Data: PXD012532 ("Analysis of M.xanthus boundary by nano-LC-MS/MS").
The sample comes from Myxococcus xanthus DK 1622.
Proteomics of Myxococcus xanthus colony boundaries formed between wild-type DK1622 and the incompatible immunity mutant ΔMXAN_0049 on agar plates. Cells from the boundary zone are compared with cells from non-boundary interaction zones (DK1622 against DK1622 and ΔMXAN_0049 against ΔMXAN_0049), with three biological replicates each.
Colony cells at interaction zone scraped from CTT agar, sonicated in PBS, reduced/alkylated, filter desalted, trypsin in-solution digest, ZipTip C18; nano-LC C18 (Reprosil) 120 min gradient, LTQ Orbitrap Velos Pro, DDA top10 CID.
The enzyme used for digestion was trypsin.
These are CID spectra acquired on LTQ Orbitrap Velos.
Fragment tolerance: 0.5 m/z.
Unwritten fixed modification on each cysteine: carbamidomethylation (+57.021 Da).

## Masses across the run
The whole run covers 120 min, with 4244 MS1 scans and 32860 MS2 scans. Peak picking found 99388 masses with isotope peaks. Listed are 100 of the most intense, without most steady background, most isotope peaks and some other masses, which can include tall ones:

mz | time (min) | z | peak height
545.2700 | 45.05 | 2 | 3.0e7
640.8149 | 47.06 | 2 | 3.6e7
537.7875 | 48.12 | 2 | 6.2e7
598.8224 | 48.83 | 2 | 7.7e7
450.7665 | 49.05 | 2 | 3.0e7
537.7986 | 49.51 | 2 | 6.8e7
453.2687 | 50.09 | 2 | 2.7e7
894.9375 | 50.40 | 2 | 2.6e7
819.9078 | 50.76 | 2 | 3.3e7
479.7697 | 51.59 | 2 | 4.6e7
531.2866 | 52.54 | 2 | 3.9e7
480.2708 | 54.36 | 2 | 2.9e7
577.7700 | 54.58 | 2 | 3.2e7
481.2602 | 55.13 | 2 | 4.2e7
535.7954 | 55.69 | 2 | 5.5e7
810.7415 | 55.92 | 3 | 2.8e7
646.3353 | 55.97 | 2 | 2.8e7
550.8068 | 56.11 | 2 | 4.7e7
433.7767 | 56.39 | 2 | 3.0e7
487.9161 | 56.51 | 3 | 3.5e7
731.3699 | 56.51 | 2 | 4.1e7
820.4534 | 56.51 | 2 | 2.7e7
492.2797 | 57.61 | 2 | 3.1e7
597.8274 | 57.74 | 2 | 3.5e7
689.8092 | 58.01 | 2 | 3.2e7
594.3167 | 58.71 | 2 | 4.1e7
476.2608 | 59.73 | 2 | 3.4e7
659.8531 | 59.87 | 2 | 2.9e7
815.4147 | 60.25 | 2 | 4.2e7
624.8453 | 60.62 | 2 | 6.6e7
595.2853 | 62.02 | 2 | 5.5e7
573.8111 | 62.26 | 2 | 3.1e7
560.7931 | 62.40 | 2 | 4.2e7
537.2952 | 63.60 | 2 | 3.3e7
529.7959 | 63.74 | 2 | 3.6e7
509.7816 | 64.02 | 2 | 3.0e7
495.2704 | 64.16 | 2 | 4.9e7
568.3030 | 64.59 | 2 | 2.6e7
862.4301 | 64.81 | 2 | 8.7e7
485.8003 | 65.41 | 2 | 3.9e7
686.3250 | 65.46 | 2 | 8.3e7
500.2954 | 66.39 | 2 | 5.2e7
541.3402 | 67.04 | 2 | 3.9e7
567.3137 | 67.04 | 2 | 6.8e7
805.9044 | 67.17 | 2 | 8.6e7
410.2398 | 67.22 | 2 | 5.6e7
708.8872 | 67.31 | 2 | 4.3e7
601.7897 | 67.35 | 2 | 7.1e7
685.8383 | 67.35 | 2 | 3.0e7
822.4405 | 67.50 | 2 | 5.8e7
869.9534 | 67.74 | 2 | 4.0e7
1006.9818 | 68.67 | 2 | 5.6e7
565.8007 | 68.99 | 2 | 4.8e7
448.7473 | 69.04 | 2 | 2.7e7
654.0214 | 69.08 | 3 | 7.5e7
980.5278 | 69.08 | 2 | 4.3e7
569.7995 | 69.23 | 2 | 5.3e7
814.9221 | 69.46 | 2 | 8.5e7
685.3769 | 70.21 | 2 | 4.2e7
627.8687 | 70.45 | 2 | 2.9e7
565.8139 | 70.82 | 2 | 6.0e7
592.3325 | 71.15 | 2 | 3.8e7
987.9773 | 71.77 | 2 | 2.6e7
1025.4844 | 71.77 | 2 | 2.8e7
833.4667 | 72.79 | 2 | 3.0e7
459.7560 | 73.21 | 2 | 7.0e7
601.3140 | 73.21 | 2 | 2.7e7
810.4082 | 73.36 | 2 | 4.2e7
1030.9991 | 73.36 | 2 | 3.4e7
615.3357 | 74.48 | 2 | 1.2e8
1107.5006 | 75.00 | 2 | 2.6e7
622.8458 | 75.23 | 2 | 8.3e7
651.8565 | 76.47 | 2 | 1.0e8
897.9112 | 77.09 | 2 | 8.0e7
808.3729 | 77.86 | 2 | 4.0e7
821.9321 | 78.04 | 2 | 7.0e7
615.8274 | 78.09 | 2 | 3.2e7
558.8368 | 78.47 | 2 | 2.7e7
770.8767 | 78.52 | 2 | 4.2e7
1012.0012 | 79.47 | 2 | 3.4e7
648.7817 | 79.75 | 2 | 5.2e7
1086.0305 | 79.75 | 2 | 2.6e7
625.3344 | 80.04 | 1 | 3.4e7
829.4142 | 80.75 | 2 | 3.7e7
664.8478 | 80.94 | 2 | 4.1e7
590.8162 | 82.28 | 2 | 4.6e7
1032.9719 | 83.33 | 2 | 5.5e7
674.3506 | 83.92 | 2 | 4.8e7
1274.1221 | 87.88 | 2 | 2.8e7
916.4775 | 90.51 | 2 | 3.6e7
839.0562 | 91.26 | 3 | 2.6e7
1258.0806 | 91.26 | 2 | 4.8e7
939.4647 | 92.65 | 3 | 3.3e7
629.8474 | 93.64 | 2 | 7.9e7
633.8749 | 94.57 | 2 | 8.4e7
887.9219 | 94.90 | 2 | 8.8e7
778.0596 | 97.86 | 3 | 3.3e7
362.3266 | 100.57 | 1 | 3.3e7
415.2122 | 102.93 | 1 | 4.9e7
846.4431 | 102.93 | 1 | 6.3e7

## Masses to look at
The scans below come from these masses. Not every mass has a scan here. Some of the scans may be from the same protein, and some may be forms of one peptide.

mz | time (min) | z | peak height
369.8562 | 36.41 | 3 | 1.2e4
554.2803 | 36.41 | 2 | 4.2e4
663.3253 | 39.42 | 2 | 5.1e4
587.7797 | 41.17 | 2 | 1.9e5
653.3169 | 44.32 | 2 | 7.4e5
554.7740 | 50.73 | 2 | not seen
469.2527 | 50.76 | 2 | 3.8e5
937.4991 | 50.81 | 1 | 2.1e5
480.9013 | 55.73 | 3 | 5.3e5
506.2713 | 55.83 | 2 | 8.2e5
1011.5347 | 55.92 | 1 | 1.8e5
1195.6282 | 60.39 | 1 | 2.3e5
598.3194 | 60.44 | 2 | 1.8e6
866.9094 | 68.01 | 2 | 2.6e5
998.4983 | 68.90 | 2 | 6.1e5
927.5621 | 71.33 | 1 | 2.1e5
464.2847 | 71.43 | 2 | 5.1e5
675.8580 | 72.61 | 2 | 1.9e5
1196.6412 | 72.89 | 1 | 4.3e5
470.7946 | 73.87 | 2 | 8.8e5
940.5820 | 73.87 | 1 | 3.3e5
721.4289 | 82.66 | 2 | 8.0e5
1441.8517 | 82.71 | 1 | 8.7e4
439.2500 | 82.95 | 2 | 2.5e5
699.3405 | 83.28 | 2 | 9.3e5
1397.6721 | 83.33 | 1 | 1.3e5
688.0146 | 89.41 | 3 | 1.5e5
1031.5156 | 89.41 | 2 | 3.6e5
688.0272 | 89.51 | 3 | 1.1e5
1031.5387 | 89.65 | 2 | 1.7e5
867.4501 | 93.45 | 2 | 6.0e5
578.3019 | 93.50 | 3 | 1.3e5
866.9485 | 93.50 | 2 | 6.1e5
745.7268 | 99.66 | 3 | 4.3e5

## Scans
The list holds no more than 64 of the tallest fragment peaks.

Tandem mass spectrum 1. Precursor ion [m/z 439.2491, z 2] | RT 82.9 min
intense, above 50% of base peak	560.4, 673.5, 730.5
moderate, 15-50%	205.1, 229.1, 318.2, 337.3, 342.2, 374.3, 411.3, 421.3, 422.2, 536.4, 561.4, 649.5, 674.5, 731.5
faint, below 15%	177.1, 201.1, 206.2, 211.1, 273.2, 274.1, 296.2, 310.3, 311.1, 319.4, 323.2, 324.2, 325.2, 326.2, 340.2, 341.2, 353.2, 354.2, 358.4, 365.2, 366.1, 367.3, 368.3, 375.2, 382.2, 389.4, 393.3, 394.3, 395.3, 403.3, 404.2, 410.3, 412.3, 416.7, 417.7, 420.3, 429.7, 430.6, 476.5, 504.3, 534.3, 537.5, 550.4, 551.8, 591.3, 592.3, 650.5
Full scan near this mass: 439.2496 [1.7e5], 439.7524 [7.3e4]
Best match: FGLWGGLK (99%)
Source protein: Uncharacterized protein (MXAN_0144, Q1DFZ6)
Identified fragments: 374.3 is y4 | 560.4 is y5 | 673.5 is y6 | 337.3 is y6++ | 730.5 is y7 | 205.1 is b2 | 318.2 is b3 | 504.3 is b4 | 177.1 is a2 | 430.6 is precursor-H2O++ | 375.2 is y4 isotope | 674.5 is y6 isotope

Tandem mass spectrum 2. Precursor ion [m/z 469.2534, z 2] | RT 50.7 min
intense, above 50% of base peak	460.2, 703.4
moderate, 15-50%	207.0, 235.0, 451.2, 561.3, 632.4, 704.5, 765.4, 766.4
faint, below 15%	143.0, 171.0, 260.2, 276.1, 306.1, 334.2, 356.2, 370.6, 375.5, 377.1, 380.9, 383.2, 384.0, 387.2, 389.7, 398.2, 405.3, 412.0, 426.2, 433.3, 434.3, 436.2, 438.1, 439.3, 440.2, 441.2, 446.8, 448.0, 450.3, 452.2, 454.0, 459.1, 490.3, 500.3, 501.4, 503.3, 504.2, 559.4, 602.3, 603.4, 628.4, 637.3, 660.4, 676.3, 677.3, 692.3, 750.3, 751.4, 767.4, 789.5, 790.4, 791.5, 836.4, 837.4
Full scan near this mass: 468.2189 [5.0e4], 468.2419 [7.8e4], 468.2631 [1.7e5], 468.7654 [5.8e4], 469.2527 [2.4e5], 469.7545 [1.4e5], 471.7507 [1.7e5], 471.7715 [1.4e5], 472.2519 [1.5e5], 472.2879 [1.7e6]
Best match: SFAAATLEK (99%)
Source protein: Uncharacterized protein (MXAN_0144, Q1DFZ6)
Identified fragments: 276.1 is y2 | 490.3 is y4 | 561.3 is y5 | 632.4 is y6 | 703.4 is y7 | 235.0 is b2 | 306.1 is b3 | 377.1 is b4 | 448.0 is b5 | 207.0 is a2 | 460.2 is precursor-H2O++ | 704.5 is y7 isotope

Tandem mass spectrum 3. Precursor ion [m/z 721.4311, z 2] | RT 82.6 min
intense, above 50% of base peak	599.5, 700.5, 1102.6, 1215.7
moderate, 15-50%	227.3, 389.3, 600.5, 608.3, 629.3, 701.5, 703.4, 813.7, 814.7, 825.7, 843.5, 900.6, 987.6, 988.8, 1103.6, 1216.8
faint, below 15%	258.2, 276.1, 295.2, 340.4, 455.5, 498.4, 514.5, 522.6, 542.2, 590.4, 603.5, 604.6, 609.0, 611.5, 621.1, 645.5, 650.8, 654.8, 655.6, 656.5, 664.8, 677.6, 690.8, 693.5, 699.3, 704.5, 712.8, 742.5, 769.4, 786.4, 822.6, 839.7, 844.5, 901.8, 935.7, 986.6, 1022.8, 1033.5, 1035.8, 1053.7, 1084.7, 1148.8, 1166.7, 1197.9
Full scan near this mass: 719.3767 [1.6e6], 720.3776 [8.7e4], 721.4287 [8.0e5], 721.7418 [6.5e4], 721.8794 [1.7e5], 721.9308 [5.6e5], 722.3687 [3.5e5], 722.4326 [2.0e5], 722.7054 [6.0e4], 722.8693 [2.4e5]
Best match: ILLDSSLTPIIEK (99%)
Source protein: HD domain protein (MXAN_5950, Q1CZT6)
Identified fragments: 276.1 is y2 | 389.3 is y3 | 599.5 is y5 | 700.5 is y6 | 813.7 is y7 | 900.6 is y8 | 987.6 is y9 | 1102.6 is y10 | 1215.7 is y11 | 608.3 is y11++ | 664.8 is y12++ | 227.3 is b2 | 340.4 is b3 | 542.2 is b5 | 629.3 is b6 | 742.5 is b7 | 843.5 is b8 | 1053.7 is b10 | 1166.7 is b11 | 258.2 is y2-H2O | 1148.8 is b11-H2O | 514.5 is a5 | 712.8 is precursor-H2O++ | 600.5 is y5 isotope | 701.5 is y6 isotope | 814.7 is y7 isotope | 844.5 is b8 isotope | 901.8 is y8 isotope | 988.8 is y9 isotope | 1103.6 is y10 isotope | 1216.8 is y11 isotope

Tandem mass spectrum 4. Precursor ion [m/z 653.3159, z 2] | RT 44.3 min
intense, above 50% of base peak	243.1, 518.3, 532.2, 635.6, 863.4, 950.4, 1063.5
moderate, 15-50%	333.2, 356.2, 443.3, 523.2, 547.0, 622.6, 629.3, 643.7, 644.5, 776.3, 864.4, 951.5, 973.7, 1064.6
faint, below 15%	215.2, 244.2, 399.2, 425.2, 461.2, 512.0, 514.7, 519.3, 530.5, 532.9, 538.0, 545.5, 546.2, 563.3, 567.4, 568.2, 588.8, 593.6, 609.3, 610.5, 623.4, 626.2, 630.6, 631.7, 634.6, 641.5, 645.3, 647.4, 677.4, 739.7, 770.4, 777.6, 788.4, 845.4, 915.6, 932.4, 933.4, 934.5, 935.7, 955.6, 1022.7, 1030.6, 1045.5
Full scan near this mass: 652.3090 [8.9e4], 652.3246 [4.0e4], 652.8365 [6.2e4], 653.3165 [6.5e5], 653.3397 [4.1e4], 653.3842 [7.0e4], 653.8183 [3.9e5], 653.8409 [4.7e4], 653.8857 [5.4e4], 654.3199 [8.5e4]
Best match: LELSSEEGQGTR (99%)
Source protein: histidine kinase (MXAN_6223, Q1CZ19)
Identified fragments: 333.2 is y3 | 461.2 is y4 | 518.3 is y5 | 647.4 is y6 | 776.3 is y7 | 863.4 is y8 | 950.4 is y9 | 1063.5 is y10 | 532.2 is y10++ | 243.1 is b2 | 356.2 is b3 | 443.3 is b4 | 788.4 is b7 | 845.4 is b8 | 1030.6 is b10 | 629.3 is y6-H2O | 932.4 is y9-H2O | 1045.5 is y10-H2O | 425.2 is b4-H2O | 641.5 is b6-H2O | 770.4 is b7-H2O | 215.2 is a2 | 644.5 is precursor-H2O++ | 519.3 is y5 isotope | 864.4 is y8 isotope | 951.5 is y9 isotope | 1064.6 is y10 isotope

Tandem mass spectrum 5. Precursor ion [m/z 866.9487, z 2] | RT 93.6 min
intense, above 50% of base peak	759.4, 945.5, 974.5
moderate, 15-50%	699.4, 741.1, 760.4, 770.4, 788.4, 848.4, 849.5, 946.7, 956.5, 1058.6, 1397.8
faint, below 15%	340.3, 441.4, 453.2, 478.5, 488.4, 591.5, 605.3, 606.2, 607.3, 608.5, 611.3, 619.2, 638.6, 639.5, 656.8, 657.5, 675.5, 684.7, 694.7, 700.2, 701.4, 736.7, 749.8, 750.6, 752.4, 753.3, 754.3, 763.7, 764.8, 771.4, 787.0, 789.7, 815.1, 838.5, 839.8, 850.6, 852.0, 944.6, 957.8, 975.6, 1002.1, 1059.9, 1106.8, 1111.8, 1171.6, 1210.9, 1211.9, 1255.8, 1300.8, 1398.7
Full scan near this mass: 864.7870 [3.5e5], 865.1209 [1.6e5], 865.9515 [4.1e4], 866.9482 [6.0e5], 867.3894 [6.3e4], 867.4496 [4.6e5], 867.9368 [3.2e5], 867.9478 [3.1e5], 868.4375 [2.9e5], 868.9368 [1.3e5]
Best match: AYTPELLWPALTDSR (99%)
Source protein: Uncharacterized protein (MXAN_0144, Q1DFZ6)
Identified fragments: 759.4 is y7 | 945.5 is y8 | 1058.6 is y9 | 1171.6 is y10 | 1300.8 is y11 | 1397.8 is y12 | 699.4 is y12++ | 749.8 is y13++ | 675.5 is b6 | 788.4 is b7 | 974.5 is b8 | 1255.8 is b11 | 741.1 is y13-H2O++ | 657.5 is b6-H2O | 770.4 is b7-H2O | 956.5 is b8-H2O | 760.4 is y7 isotope | 771.4 is b7-H2O isotope | 946.7 is y8 isotope | 975.6 is b8 isotope | 1398.7 is y12 isotope

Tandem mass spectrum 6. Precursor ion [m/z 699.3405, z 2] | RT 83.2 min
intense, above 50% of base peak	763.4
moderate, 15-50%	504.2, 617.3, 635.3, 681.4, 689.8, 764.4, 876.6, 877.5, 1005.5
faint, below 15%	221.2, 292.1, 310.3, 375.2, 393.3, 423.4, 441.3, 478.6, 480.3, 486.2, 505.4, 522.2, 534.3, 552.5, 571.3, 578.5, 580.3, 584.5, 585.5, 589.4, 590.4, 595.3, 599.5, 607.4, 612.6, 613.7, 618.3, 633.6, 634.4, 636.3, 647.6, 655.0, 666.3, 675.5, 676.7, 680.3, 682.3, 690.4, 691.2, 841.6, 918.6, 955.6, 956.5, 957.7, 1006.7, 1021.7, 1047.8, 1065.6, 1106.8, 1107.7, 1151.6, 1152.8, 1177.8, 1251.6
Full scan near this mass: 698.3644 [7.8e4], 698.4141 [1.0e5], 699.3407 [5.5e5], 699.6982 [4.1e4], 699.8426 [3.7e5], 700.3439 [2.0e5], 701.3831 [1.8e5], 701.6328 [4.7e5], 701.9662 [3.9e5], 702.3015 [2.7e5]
Best match: YGATELPADFWK (99%)
Source protein: Uncharacterized protein (MXAN_0144, Q1DFZ6)
Identified fragments: 480.3 is y3 | 595.3 is y4 | 666.3 is y5 | 763.4 is y6 | 876.6 is y7 | 1005.5 is y8 | 589.4 is y10++ | 221.2 is b2 | 292.1 is b3 | 393.3 is b4 | 522.2 is b5 | 635.3 is b6 | 1065.6 is b10 | 1251.6 is b11 | 375.2 is b4-H2O | 504.2 is b5-H2O | 617.3 is b6-H2O | 607.4 is a6 | 690.4 is precursor-H2O++ | 505.4 is b5-H2O isotope | 618.3 is b6-H2O isotope | 636.3 is b6 isotope | 764.4 is y6 isotope | 877.5 is y7 isotope | 1006.7 is y8 isotope

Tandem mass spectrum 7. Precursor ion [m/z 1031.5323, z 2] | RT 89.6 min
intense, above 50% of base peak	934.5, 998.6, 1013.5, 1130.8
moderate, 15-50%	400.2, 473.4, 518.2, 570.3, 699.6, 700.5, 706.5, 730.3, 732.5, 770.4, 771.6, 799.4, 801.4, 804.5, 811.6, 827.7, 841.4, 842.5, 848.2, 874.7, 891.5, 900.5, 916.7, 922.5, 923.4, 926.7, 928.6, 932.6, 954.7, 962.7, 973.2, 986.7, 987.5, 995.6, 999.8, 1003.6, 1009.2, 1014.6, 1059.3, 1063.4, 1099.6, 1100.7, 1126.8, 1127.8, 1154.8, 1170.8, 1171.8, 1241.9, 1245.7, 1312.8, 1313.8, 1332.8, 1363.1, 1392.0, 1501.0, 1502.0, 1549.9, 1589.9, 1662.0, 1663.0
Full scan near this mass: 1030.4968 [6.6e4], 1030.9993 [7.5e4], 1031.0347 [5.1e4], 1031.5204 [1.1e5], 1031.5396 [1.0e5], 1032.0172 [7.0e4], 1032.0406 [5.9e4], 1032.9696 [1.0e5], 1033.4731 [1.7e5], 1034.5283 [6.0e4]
Best match: LLDVCESDPAASFAIQGLR (90%)
Source protein: Uncharacterized protein (MXAN_0144, Q1DFZ6)
Identified fragments: 473.4 is y4 | 804.5 is y7 | 891.5 is y8 | 962.7 is y9 | 1130.8 is y11 | 1245.7 is y12 | 1332.8 is y13 | 811.6 is y15++ | 730.3 is b6 | 932.6 is b8 | 1589.9 is b15 | 874.7 is y8-NH3 | 799.4 is b7-H2O

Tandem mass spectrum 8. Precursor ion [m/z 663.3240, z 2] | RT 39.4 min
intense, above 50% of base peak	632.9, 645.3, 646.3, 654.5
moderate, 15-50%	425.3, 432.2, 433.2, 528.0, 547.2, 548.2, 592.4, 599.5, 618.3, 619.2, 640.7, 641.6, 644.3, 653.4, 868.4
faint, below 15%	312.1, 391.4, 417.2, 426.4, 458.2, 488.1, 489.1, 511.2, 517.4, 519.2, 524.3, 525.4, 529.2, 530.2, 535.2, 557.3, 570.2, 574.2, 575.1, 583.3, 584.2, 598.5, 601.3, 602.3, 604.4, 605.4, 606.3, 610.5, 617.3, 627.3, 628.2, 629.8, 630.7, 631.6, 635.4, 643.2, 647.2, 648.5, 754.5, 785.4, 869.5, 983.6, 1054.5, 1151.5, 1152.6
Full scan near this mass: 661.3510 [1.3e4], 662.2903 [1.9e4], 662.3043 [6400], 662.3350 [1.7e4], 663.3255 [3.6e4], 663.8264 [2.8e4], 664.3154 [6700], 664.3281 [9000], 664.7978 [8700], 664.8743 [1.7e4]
Best match: AAEADNTEVLHR (99%)
Source protein: Class I glutamine amidotransferase family protein (MXAN_3825, Q1D5R6)
Identified fragments: 312.1 is y2 | 425.3 is y3 | 524.3 is y4 | 653.4 is y5 | 754.5 is y6 | 868.4 is y7 | 983.6 is y8 | 1054.5 is y9 | 528.0 is y9++ | 592.4 is y10++ | 458.2 is b5 | 1151.5 is b11 | 635.4 is y5-H2O | 785.4 is b8-NH3 | 654.5 is precursor-H2O++ | 426.4 is y3 isotope | 869.5 is y7 isotope | 1152.6 is b11 isotope

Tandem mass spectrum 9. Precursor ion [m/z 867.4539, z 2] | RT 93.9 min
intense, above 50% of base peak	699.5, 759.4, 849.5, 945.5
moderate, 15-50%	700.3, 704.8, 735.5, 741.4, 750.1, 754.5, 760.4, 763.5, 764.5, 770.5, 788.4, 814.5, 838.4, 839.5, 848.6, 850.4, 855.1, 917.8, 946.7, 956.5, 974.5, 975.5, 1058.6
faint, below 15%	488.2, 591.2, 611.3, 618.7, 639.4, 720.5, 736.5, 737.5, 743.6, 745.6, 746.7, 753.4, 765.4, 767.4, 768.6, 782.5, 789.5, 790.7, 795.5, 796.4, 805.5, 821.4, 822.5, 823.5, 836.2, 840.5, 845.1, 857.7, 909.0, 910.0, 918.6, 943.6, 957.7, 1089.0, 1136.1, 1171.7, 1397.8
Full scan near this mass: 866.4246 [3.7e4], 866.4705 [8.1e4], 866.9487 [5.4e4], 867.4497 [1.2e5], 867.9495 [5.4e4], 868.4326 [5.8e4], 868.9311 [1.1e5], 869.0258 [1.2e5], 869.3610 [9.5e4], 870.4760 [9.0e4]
Best match: AYTPELLWPALTDSR via the M+1 peak (99%)
Source protein: Uncharacterized protein (MXAN_0144, Q1DFZ6)
Identified fragments: 591.2 is y5 | 759.4 is y7 | 945.5 is y8 | 1058.6 is y9 | 1171.7 is y10 | 1397.8 is y12 | 699.5 is y12++ | 750.1 is y13++ | 788.4 is b7 | 974.5 is b8 | 770.5 is b7-H2O | 956.5 is b8-H2O | 760.4 is y7 isotope | 789.5 is b7 isotope | 946.7 is y8 isotope | 957.7 is b8-H2O isotope | 975.5 is b8 isotope

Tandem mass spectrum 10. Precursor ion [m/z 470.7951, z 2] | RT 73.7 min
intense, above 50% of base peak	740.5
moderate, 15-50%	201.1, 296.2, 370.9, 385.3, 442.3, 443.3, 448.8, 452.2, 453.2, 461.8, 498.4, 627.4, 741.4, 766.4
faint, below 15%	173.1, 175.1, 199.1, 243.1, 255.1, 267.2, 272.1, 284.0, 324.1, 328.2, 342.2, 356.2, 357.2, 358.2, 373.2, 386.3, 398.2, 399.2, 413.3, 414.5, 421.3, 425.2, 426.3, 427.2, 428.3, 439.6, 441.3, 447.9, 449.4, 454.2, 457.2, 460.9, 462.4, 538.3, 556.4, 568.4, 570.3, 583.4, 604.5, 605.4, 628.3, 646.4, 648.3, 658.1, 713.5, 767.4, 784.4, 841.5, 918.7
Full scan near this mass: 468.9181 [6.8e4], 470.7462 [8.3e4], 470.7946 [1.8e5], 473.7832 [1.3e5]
Best match: VTLELPLR (99%)
Source protein: histidine kinase (MXAN_6223, Q1CZ19)
Identified fragments: 175.1 is y1 | 385.3 is y3 | 498.4 is y4 | 627.4 is y5 | 740.5 is y6 | 370.9 is y6++ | 841.5 is y7 | 421.3 is y7++ | 201.1 is b2 | 443.3 is b4 | 556.4 is b5 | 766.4 is b7 | 296.2 is b3-H2O | 425.2 is b4-H2O | 538.3 is b5-H2O | 173.1 is a2 | 461.8 is precursor-H2O++ | 386.3 is y3 isotope | 628.3 is y5 isotope | 741.4 is y6 isotope | 767.4 is b7 isotope

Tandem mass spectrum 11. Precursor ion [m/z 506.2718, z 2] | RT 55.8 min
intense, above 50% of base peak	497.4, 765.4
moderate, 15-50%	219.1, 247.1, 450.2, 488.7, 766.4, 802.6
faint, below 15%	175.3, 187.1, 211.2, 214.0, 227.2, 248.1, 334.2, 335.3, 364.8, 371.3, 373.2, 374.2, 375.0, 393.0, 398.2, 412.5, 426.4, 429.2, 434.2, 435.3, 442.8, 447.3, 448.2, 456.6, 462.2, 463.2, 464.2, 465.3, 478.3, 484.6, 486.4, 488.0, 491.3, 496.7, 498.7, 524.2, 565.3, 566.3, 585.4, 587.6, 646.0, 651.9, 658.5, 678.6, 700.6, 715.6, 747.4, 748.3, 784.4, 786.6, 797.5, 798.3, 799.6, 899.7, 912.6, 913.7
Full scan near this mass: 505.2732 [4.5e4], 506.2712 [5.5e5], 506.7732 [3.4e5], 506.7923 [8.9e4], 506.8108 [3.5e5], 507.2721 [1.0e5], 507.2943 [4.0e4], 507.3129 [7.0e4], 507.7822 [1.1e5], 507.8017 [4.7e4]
Best match: VFSLTESTK (99%)
Source protein: Uncharacterized protein (MXAN_0144, Q1DFZ6)
Identified fragments: 464.2 is y4 | 565.3 is y5 | 678.6 is y6 | 765.4 is y7 | 912.6 is y8 | 247.1 is b2 | 334.2 is b3 | 447.3 is b4 | 429.2 is b4-H2O | 219.1 is a2 | 497.4 is precursor-H2O++ | 465.3 is y4 isotope | 566.3 is y5 isotope | 766.4 is y7 isotope | 913.7 is y8 isotope

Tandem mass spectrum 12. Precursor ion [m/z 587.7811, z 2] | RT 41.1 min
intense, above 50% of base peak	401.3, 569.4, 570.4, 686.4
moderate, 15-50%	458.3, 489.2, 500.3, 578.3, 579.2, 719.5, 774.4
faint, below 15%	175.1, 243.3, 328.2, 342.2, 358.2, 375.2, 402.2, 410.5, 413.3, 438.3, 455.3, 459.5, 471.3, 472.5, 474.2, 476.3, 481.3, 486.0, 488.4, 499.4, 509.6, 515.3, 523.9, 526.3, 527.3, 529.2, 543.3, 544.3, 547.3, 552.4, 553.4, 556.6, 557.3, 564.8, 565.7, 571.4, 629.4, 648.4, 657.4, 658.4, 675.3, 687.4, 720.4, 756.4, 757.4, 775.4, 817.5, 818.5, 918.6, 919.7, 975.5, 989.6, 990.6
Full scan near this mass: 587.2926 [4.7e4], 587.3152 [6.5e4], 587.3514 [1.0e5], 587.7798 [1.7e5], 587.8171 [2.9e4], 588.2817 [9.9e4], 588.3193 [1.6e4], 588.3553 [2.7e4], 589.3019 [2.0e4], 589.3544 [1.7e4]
Best match: AGQTMGEVPER (99%)
Source protein: histidine kinase (MXAN_6223, Q1CZ19)
Identified fragments: 175.1 is y1 | 401.3 is y3 | 500.3 is y4 | 629.4 is y5 | 686.4 is y6 | 817.5 is y7 | 918.6 is y8 | 523.9 is y9++ | 552.4 is y10++ | 358.2 is b4 | 489.2 is b5 | 675.3 is b7 | 774.4 is b8 | 471.3 is b5-H2O | 529.2 is b6-NH3 | 657.4 is b7-H2O | 756.4 is b8-H2O | 579.2 is precursor-H2O++ | 402.2 is y3 isotope | 687.4 is y6 isotope | 775.4 is b8 isotope | 818.5 is y7 isotope | 919.7 is y8 isotope

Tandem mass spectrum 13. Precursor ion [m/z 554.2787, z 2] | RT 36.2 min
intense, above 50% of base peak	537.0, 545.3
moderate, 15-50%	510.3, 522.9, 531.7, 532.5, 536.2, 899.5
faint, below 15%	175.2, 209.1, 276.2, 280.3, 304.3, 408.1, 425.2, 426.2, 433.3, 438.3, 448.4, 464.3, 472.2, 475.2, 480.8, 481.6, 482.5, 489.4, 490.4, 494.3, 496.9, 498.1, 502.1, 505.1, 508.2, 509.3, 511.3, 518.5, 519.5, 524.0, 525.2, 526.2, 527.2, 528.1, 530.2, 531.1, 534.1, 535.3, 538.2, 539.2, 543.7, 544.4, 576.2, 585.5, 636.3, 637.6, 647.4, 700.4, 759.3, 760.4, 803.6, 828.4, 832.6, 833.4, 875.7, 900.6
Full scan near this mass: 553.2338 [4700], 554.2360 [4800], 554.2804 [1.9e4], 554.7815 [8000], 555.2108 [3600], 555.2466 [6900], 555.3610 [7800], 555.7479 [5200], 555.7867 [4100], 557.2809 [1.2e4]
Best match: AHAQDLPAER (99%)
Source protein: Uncharacterized protein (MXAN_0144, Q1DFZ6)
Identified fragments: 175.2 is y1 | 304.3 is y2 | 472.2 is y4 | 585.5 is y5 | 700.4 is y6 | 828.4 is y7 | 899.5 is y8 | 209.1 is b2 | 280.3 is b3 | 408.1 is b4 | 636.3 is b6 | 545.3 is precursor-H2O++ | 900.6 is y8 isotope

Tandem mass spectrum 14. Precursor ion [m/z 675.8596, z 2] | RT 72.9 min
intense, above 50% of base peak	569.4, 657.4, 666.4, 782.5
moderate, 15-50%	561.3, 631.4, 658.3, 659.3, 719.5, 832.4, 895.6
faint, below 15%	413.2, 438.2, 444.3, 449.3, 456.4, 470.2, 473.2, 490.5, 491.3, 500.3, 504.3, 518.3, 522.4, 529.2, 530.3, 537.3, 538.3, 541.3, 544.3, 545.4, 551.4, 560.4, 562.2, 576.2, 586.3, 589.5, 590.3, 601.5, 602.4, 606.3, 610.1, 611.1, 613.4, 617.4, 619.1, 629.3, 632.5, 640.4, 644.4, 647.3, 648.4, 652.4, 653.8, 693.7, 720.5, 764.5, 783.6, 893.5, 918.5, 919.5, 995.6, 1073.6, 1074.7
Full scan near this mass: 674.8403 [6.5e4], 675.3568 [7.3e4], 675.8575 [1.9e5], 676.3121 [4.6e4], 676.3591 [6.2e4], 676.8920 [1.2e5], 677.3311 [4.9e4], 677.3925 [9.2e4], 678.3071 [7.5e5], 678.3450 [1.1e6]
Best match: GPSLYIIDASTGR via the M+1 peak (99%)
Source protein: HD domain protein (MXAN_5950, Q1CZT6)
Identified fragments: 491.3 is y5 | 606.3 is y6 | 719.5 is y7 | 832.4 is y8 | 995.6 is y9 | 518.3 is b5 | 631.4 is b6 | 473.2 is y5-H2O | 500.3 is b5-H2O | 613.4 is b6-H2O | 666.4 is precursor-H2O++ | 720.5 is y7 isotope

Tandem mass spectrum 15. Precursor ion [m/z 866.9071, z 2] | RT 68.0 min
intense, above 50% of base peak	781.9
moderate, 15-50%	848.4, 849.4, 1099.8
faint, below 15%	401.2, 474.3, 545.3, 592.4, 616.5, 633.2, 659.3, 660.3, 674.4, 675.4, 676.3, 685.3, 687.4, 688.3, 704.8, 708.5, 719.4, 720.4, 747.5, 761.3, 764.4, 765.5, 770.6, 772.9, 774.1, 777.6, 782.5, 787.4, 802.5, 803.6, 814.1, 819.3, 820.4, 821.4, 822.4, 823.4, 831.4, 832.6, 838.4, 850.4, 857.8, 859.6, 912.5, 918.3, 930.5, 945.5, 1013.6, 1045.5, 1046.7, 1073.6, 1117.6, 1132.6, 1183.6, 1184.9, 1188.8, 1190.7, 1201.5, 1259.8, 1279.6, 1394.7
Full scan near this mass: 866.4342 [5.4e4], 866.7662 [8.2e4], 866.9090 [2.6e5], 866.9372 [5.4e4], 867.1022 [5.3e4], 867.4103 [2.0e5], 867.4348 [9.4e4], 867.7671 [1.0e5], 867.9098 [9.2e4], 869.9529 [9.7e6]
Best match: VAPADFSDAGDAAAGLER (99%)
Source protein: Uncharacterized protein (MXAN_0144, Q1DFZ6)
Identified fragments: 474.3 is y4 | 545.3 is y5 | 616.5 is y6 | 687.4 is y7 | 802.5 is y8 | 859.6 is y9 | 930.5 is y10 | 1045.5 is y11 | 1132.6 is y12 | 1279.6 is y13 | 1394.7 is y14 | 781.9 is y16++ | 1117.6 is b12 | 912.5 is y10-H2O | 803.6 is y8 isotope

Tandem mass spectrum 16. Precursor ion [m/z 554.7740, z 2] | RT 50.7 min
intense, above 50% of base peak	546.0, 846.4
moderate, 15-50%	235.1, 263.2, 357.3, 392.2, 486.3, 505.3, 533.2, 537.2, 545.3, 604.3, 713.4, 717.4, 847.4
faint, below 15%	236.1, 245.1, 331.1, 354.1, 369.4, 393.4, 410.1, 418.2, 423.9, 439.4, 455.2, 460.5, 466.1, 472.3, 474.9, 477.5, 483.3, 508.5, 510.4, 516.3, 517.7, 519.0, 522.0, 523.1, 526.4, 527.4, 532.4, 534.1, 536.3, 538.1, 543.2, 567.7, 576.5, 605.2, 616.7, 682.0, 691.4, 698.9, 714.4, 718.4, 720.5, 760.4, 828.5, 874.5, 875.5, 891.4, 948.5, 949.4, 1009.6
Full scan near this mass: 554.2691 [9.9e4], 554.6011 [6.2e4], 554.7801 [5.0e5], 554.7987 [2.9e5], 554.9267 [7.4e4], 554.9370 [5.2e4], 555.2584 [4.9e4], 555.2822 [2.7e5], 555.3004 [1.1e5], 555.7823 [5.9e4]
Best match: VYELADAEAK (90%)
Source protein: Uncharacterized protein (MXAN_0144, Q1DFZ6)
Identified fragments: 418.2 is y4 | 533.2 is y5 | 604.3 is y6 | 717.4 is y7 | 846.4 is y8 | 263.2 is b2 | 392.2 is b3 | 505.3 is b4 | 691.4 is b6 | 891.4 is b8 | 516.3 is y5-NH3 | 828.5 is y8-H2O | 245.1 is b2-H2O | 235.1 is a2 | 546.0 is precursor-H2O++ | 534.1 is y5 isotope | 605.2 is y6 isotope | 718.4 is y7 isotope | 847.4 is y8 isotope

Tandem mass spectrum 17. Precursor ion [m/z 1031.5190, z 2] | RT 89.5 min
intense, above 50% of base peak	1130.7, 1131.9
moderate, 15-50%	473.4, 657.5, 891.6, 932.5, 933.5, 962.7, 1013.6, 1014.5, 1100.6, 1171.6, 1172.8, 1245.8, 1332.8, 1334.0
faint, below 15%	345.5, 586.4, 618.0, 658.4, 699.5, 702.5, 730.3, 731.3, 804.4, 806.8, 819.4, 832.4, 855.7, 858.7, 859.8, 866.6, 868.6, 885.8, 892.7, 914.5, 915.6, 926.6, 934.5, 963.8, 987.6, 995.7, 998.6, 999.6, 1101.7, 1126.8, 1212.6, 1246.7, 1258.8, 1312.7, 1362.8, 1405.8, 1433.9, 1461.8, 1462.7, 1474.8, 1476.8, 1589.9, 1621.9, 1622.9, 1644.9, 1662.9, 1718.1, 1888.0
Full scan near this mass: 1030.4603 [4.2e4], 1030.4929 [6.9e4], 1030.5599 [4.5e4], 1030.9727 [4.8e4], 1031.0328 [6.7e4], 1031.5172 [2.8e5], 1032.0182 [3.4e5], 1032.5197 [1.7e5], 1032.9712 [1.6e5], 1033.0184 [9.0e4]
The same precursor as scan 7 and at about the same time. Shared peaks include that scan's b8, b15, y4, y8, y9, y11, y12 and y13.
Best match: LLDVCESDPAASFAIQGLR (99%)
Source protein: Uncharacterized protein (MXAN_0144, Q1DFZ6)
Identified fragments: 345.5 is y3 | 473.4 is y4 | 586.4 is y5 | 657.5 is y6 | 891.6 is y8 | 962.7 is y9 | 1130.7 is y11 | 1245.8 is y12 | 1332.8 is y13 | 1461.8 is y14 | 1621.9 is y15 | 932.5 is b8 | 1100.6 is b10 | 1171.6 is b11 | 1258.8 is b12 | 1405.8 is b13 | 1476.8 is b14 | 1589.9 is b15 | 1718.1 is b16 | 1888.0 is b18 | 914.5 is b8-H2O | 702.5 is a6 | 658.4 is y6 isotope | 892.7 is y8 isotope | 915.6 is b8-H2O isotope | 933.5 is b8 isotope | 963.8 is y9 isotope | 1101.7 is b10 isotope | 1172.8 is b11 isotope | 1246.7 is y12 isotope | 1622.9 is y15 isotope

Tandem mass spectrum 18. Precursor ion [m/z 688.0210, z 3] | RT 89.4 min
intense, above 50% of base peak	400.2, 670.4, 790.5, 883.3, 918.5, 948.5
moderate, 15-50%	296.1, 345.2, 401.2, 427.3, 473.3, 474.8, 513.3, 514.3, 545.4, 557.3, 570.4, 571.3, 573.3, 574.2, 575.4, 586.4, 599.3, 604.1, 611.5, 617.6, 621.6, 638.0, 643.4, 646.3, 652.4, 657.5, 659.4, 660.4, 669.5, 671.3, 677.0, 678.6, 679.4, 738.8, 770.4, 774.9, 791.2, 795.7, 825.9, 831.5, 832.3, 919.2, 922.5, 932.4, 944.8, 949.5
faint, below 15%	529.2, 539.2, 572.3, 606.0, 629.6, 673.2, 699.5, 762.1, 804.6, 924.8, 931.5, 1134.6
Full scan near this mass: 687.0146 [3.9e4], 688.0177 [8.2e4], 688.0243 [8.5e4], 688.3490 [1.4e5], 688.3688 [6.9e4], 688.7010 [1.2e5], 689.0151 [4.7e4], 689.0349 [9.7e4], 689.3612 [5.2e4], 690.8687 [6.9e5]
The same neutral mass as scan 7, in a different charge state and at about the same time. The peaks in common include that scan's b8, y4 and y7.
Best match: LLDVCESDPAASFAIQGLR (90%)
Source protein: Uncharacterized protein (MXAN_0144, Q1DFZ6)
Identified fragments: 345.2 is y3 | 473.3 is y4 | 586.4 is y5 | 657.5 is y6 | 804.6 is y7 | 918.5 is y17++ | 932.4 is b8 | 738.8 is b14++ | 795.7 is b15++ | 944.8 is b18++

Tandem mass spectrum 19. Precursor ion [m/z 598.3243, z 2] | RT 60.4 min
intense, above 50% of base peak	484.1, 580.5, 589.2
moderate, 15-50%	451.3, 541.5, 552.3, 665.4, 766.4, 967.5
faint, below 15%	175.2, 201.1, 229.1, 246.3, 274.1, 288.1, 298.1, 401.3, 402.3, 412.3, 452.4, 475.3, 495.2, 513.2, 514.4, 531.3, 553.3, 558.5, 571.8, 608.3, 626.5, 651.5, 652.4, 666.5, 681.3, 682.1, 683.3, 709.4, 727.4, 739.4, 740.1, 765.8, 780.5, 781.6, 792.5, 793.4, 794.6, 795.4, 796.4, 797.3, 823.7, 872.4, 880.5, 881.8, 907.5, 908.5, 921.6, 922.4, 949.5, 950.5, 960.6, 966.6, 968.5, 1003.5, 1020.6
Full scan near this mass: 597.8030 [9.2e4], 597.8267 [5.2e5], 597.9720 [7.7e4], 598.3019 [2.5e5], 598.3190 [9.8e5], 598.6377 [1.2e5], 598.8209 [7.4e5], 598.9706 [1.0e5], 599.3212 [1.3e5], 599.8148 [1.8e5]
Best match: EVSGGTLTYLR (90%)
Source protein: Uncharacterized protein (MXAN_0144, Q1DFZ6)
Identified fragments: 175.2 is y1 | 451.3 is y3 | 552.3 is y4 | 665.4 is y5 | 766.4 is y6 | 880.5 is y8 | 967.5 is y9 | 484.1 is y9++ | 229.1 is b2 | 531.3 is b6 | 908.5 is b9 | 949.5 is y9-H2O | 298.1 is b3-H2O | 513.2 is b6-H2O | 727.4 is b8-H2O | 1003.5 is b10-H2O | 201.1 is a2 | 288.1 is y2 or a3 | 589.2 is precursor-H2O++ | 452.4 is y3 isotope | 553.3 is y4 isotope | 666.5 is y5 isotope | 968.5 is y9 isotope

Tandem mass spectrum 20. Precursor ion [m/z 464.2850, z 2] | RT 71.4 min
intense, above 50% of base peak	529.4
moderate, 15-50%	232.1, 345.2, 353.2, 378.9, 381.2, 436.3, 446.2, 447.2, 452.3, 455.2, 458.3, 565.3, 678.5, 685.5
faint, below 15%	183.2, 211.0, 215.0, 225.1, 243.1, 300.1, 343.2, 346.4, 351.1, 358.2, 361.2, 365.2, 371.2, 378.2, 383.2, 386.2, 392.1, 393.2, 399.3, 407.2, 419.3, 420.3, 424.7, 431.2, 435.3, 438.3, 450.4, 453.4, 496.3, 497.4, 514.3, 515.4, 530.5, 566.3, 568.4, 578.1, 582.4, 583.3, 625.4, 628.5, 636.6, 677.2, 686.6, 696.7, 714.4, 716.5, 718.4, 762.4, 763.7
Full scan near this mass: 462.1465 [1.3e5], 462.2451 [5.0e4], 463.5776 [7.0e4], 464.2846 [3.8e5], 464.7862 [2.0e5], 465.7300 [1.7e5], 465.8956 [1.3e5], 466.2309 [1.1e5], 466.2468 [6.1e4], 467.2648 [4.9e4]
Best match: ELGVALLGR (99%)
Source protein: Uncharacterized protein (MXAN_0144, Q1DFZ6)
Identified fragments: 232.1 is y2 | 345.2 is y3 | 458.3 is y4 | 529.4 is y5 | 628.5 is y6 | 685.5 is y7 | 243.1 is b2 | 300.1 is b3 | 399.3 is b4 | 583.3 is b6 | 225.1 is b2-H2O | 381.2 is b4-H2O | 452.3 is b5-H2O | 565.3 is b6-H2O | 678.5 is b7-H2O | 455.2 is precursor-H2O++ | 453.4 is b5-H2O isotope | 530.5 is y5 isotope | 566.3 is b6-H2O isotope | 686.6 is y7 isotope

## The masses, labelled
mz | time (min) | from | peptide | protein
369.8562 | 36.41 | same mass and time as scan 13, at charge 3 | AHAQDLPAER | Uncharacterized protein (Q1DFZ6)
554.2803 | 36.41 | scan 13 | AHAQDLPAER | Uncharacterized protein (Q1DFZ6)
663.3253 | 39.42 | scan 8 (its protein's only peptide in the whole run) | AAEADNTEVLHR | Class I glutamine amidotransferase family protein (Q1D5R6) (rests on one peptide)
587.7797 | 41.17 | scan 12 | AGQTMGEVPER | histidine kinase (Q1CZ19)
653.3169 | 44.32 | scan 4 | LELSSEEGQGTR | histidine kinase (Q1CZ19)
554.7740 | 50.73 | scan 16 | VYELADAEAK | Uncharacterized protein (Q1DFZ6)
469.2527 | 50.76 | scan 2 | SFAAATLEK | Uncharacterized protein (Q1DFZ6)
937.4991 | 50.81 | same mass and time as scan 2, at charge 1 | SFAAATLEK | Uncharacterized protein (Q1DFZ6)
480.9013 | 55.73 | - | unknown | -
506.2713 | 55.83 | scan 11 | VFSLTESTK | Uncharacterized protein (Q1DFZ6)
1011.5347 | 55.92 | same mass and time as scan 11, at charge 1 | VFSLTESTK | Uncharacterized protein (Q1DFZ6)
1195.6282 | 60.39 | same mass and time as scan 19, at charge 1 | EVSGGTLTYLR | Uncharacterized protein (Q1DFZ6)
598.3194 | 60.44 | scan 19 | EVSGGTLTYLR | Uncharacterized protein (Q1DFZ6)
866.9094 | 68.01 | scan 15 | VAPADFSDAGDAAAGLER | Uncharacterized protein (Q1DFZ6)
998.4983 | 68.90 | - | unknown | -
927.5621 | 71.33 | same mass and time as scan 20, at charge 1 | ELGVALLGR | Uncharacterized protein (Q1DFZ6)
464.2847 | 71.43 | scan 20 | ELGVALLGR | Uncharacterized protein (Q1DFZ6)
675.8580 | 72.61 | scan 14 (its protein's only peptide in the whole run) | GPSLYIIDASTGR via the M+1 peak | HD domain protein (Q1CZT6) (rests on one peptide)
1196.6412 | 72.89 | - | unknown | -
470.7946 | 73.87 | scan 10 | VTLELPLR | histidine kinase (Q1CZ19)
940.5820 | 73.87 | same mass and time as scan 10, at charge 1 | VTLELPLR | histidine kinase (Q1CZ19)
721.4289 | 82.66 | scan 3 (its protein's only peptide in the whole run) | ILLDSSLTPIIEK | HD domain protein (Q1CZT6) (rests on one peptide)
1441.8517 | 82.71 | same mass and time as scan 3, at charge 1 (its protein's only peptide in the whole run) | ILLDSSLTPIIEK | HD domain protein (Q1CZT6) (rests on one peptide)
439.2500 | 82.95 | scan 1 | FGLWGGLK | Uncharacterized protein (Q1DFZ6)
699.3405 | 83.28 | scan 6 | YGATELPADFWK | Uncharacterized protein (Q1DFZ6)
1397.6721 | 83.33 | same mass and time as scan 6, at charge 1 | YGATELPADFWK | Uncharacterized protein (Q1DFZ6)
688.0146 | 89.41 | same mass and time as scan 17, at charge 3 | LLDVCESDPAASFAIQGLR | Uncharacterized protein (Q1DFZ6)
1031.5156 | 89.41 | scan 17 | LLDVCESDPAASFAIQGLR | Uncharacterized protein (Q1DFZ6)
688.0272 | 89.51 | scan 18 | LLDVCESDPAASFAIQGLR | Uncharacterized protein (Q1DFZ6)
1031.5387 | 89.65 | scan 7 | LLDVCESDPAASFAIQGLR | Uncharacterized protein (Q1DFZ6)
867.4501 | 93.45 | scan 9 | AYTPELLWPALTDSR via the M+1 peak | Uncharacterized protein (Q1DFZ6)
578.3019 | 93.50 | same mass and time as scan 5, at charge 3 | AYTPELLWPALTDSR | Uncharacterized protein (Q1DFZ6)
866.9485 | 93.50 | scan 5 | AYTPELLWPALTDSR | Uncharacterized protein (Q1DFZ6)
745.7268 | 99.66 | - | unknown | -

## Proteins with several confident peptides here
- Scans 1, 2, 5, 6, 7, 9, 11, 13, 15, 16, 17, 18, 19 and 20: 11 peptides of Uncharacterized protein (MXAN_0144, Q1DFZ6). These scans cover residues 125-132, 166-176, 261-279, 354-363, 377-385, 390-398, 449-460, 583-600, 649-663, 687-696 and 730-738 of its 910 residues.
- Scans 3 and 14: 2 peptides of HD domain protein (MXAN_5950, Q1CZT6). These scans cover residues 137-149 and 372-384 of its 431 residues.
- Scans 4, 10 and 12: 3 peptides of histidine kinase (MXAN_6223, Q1CZ19). These scans cover residues 267-277 and 400-419 of its 427 residues.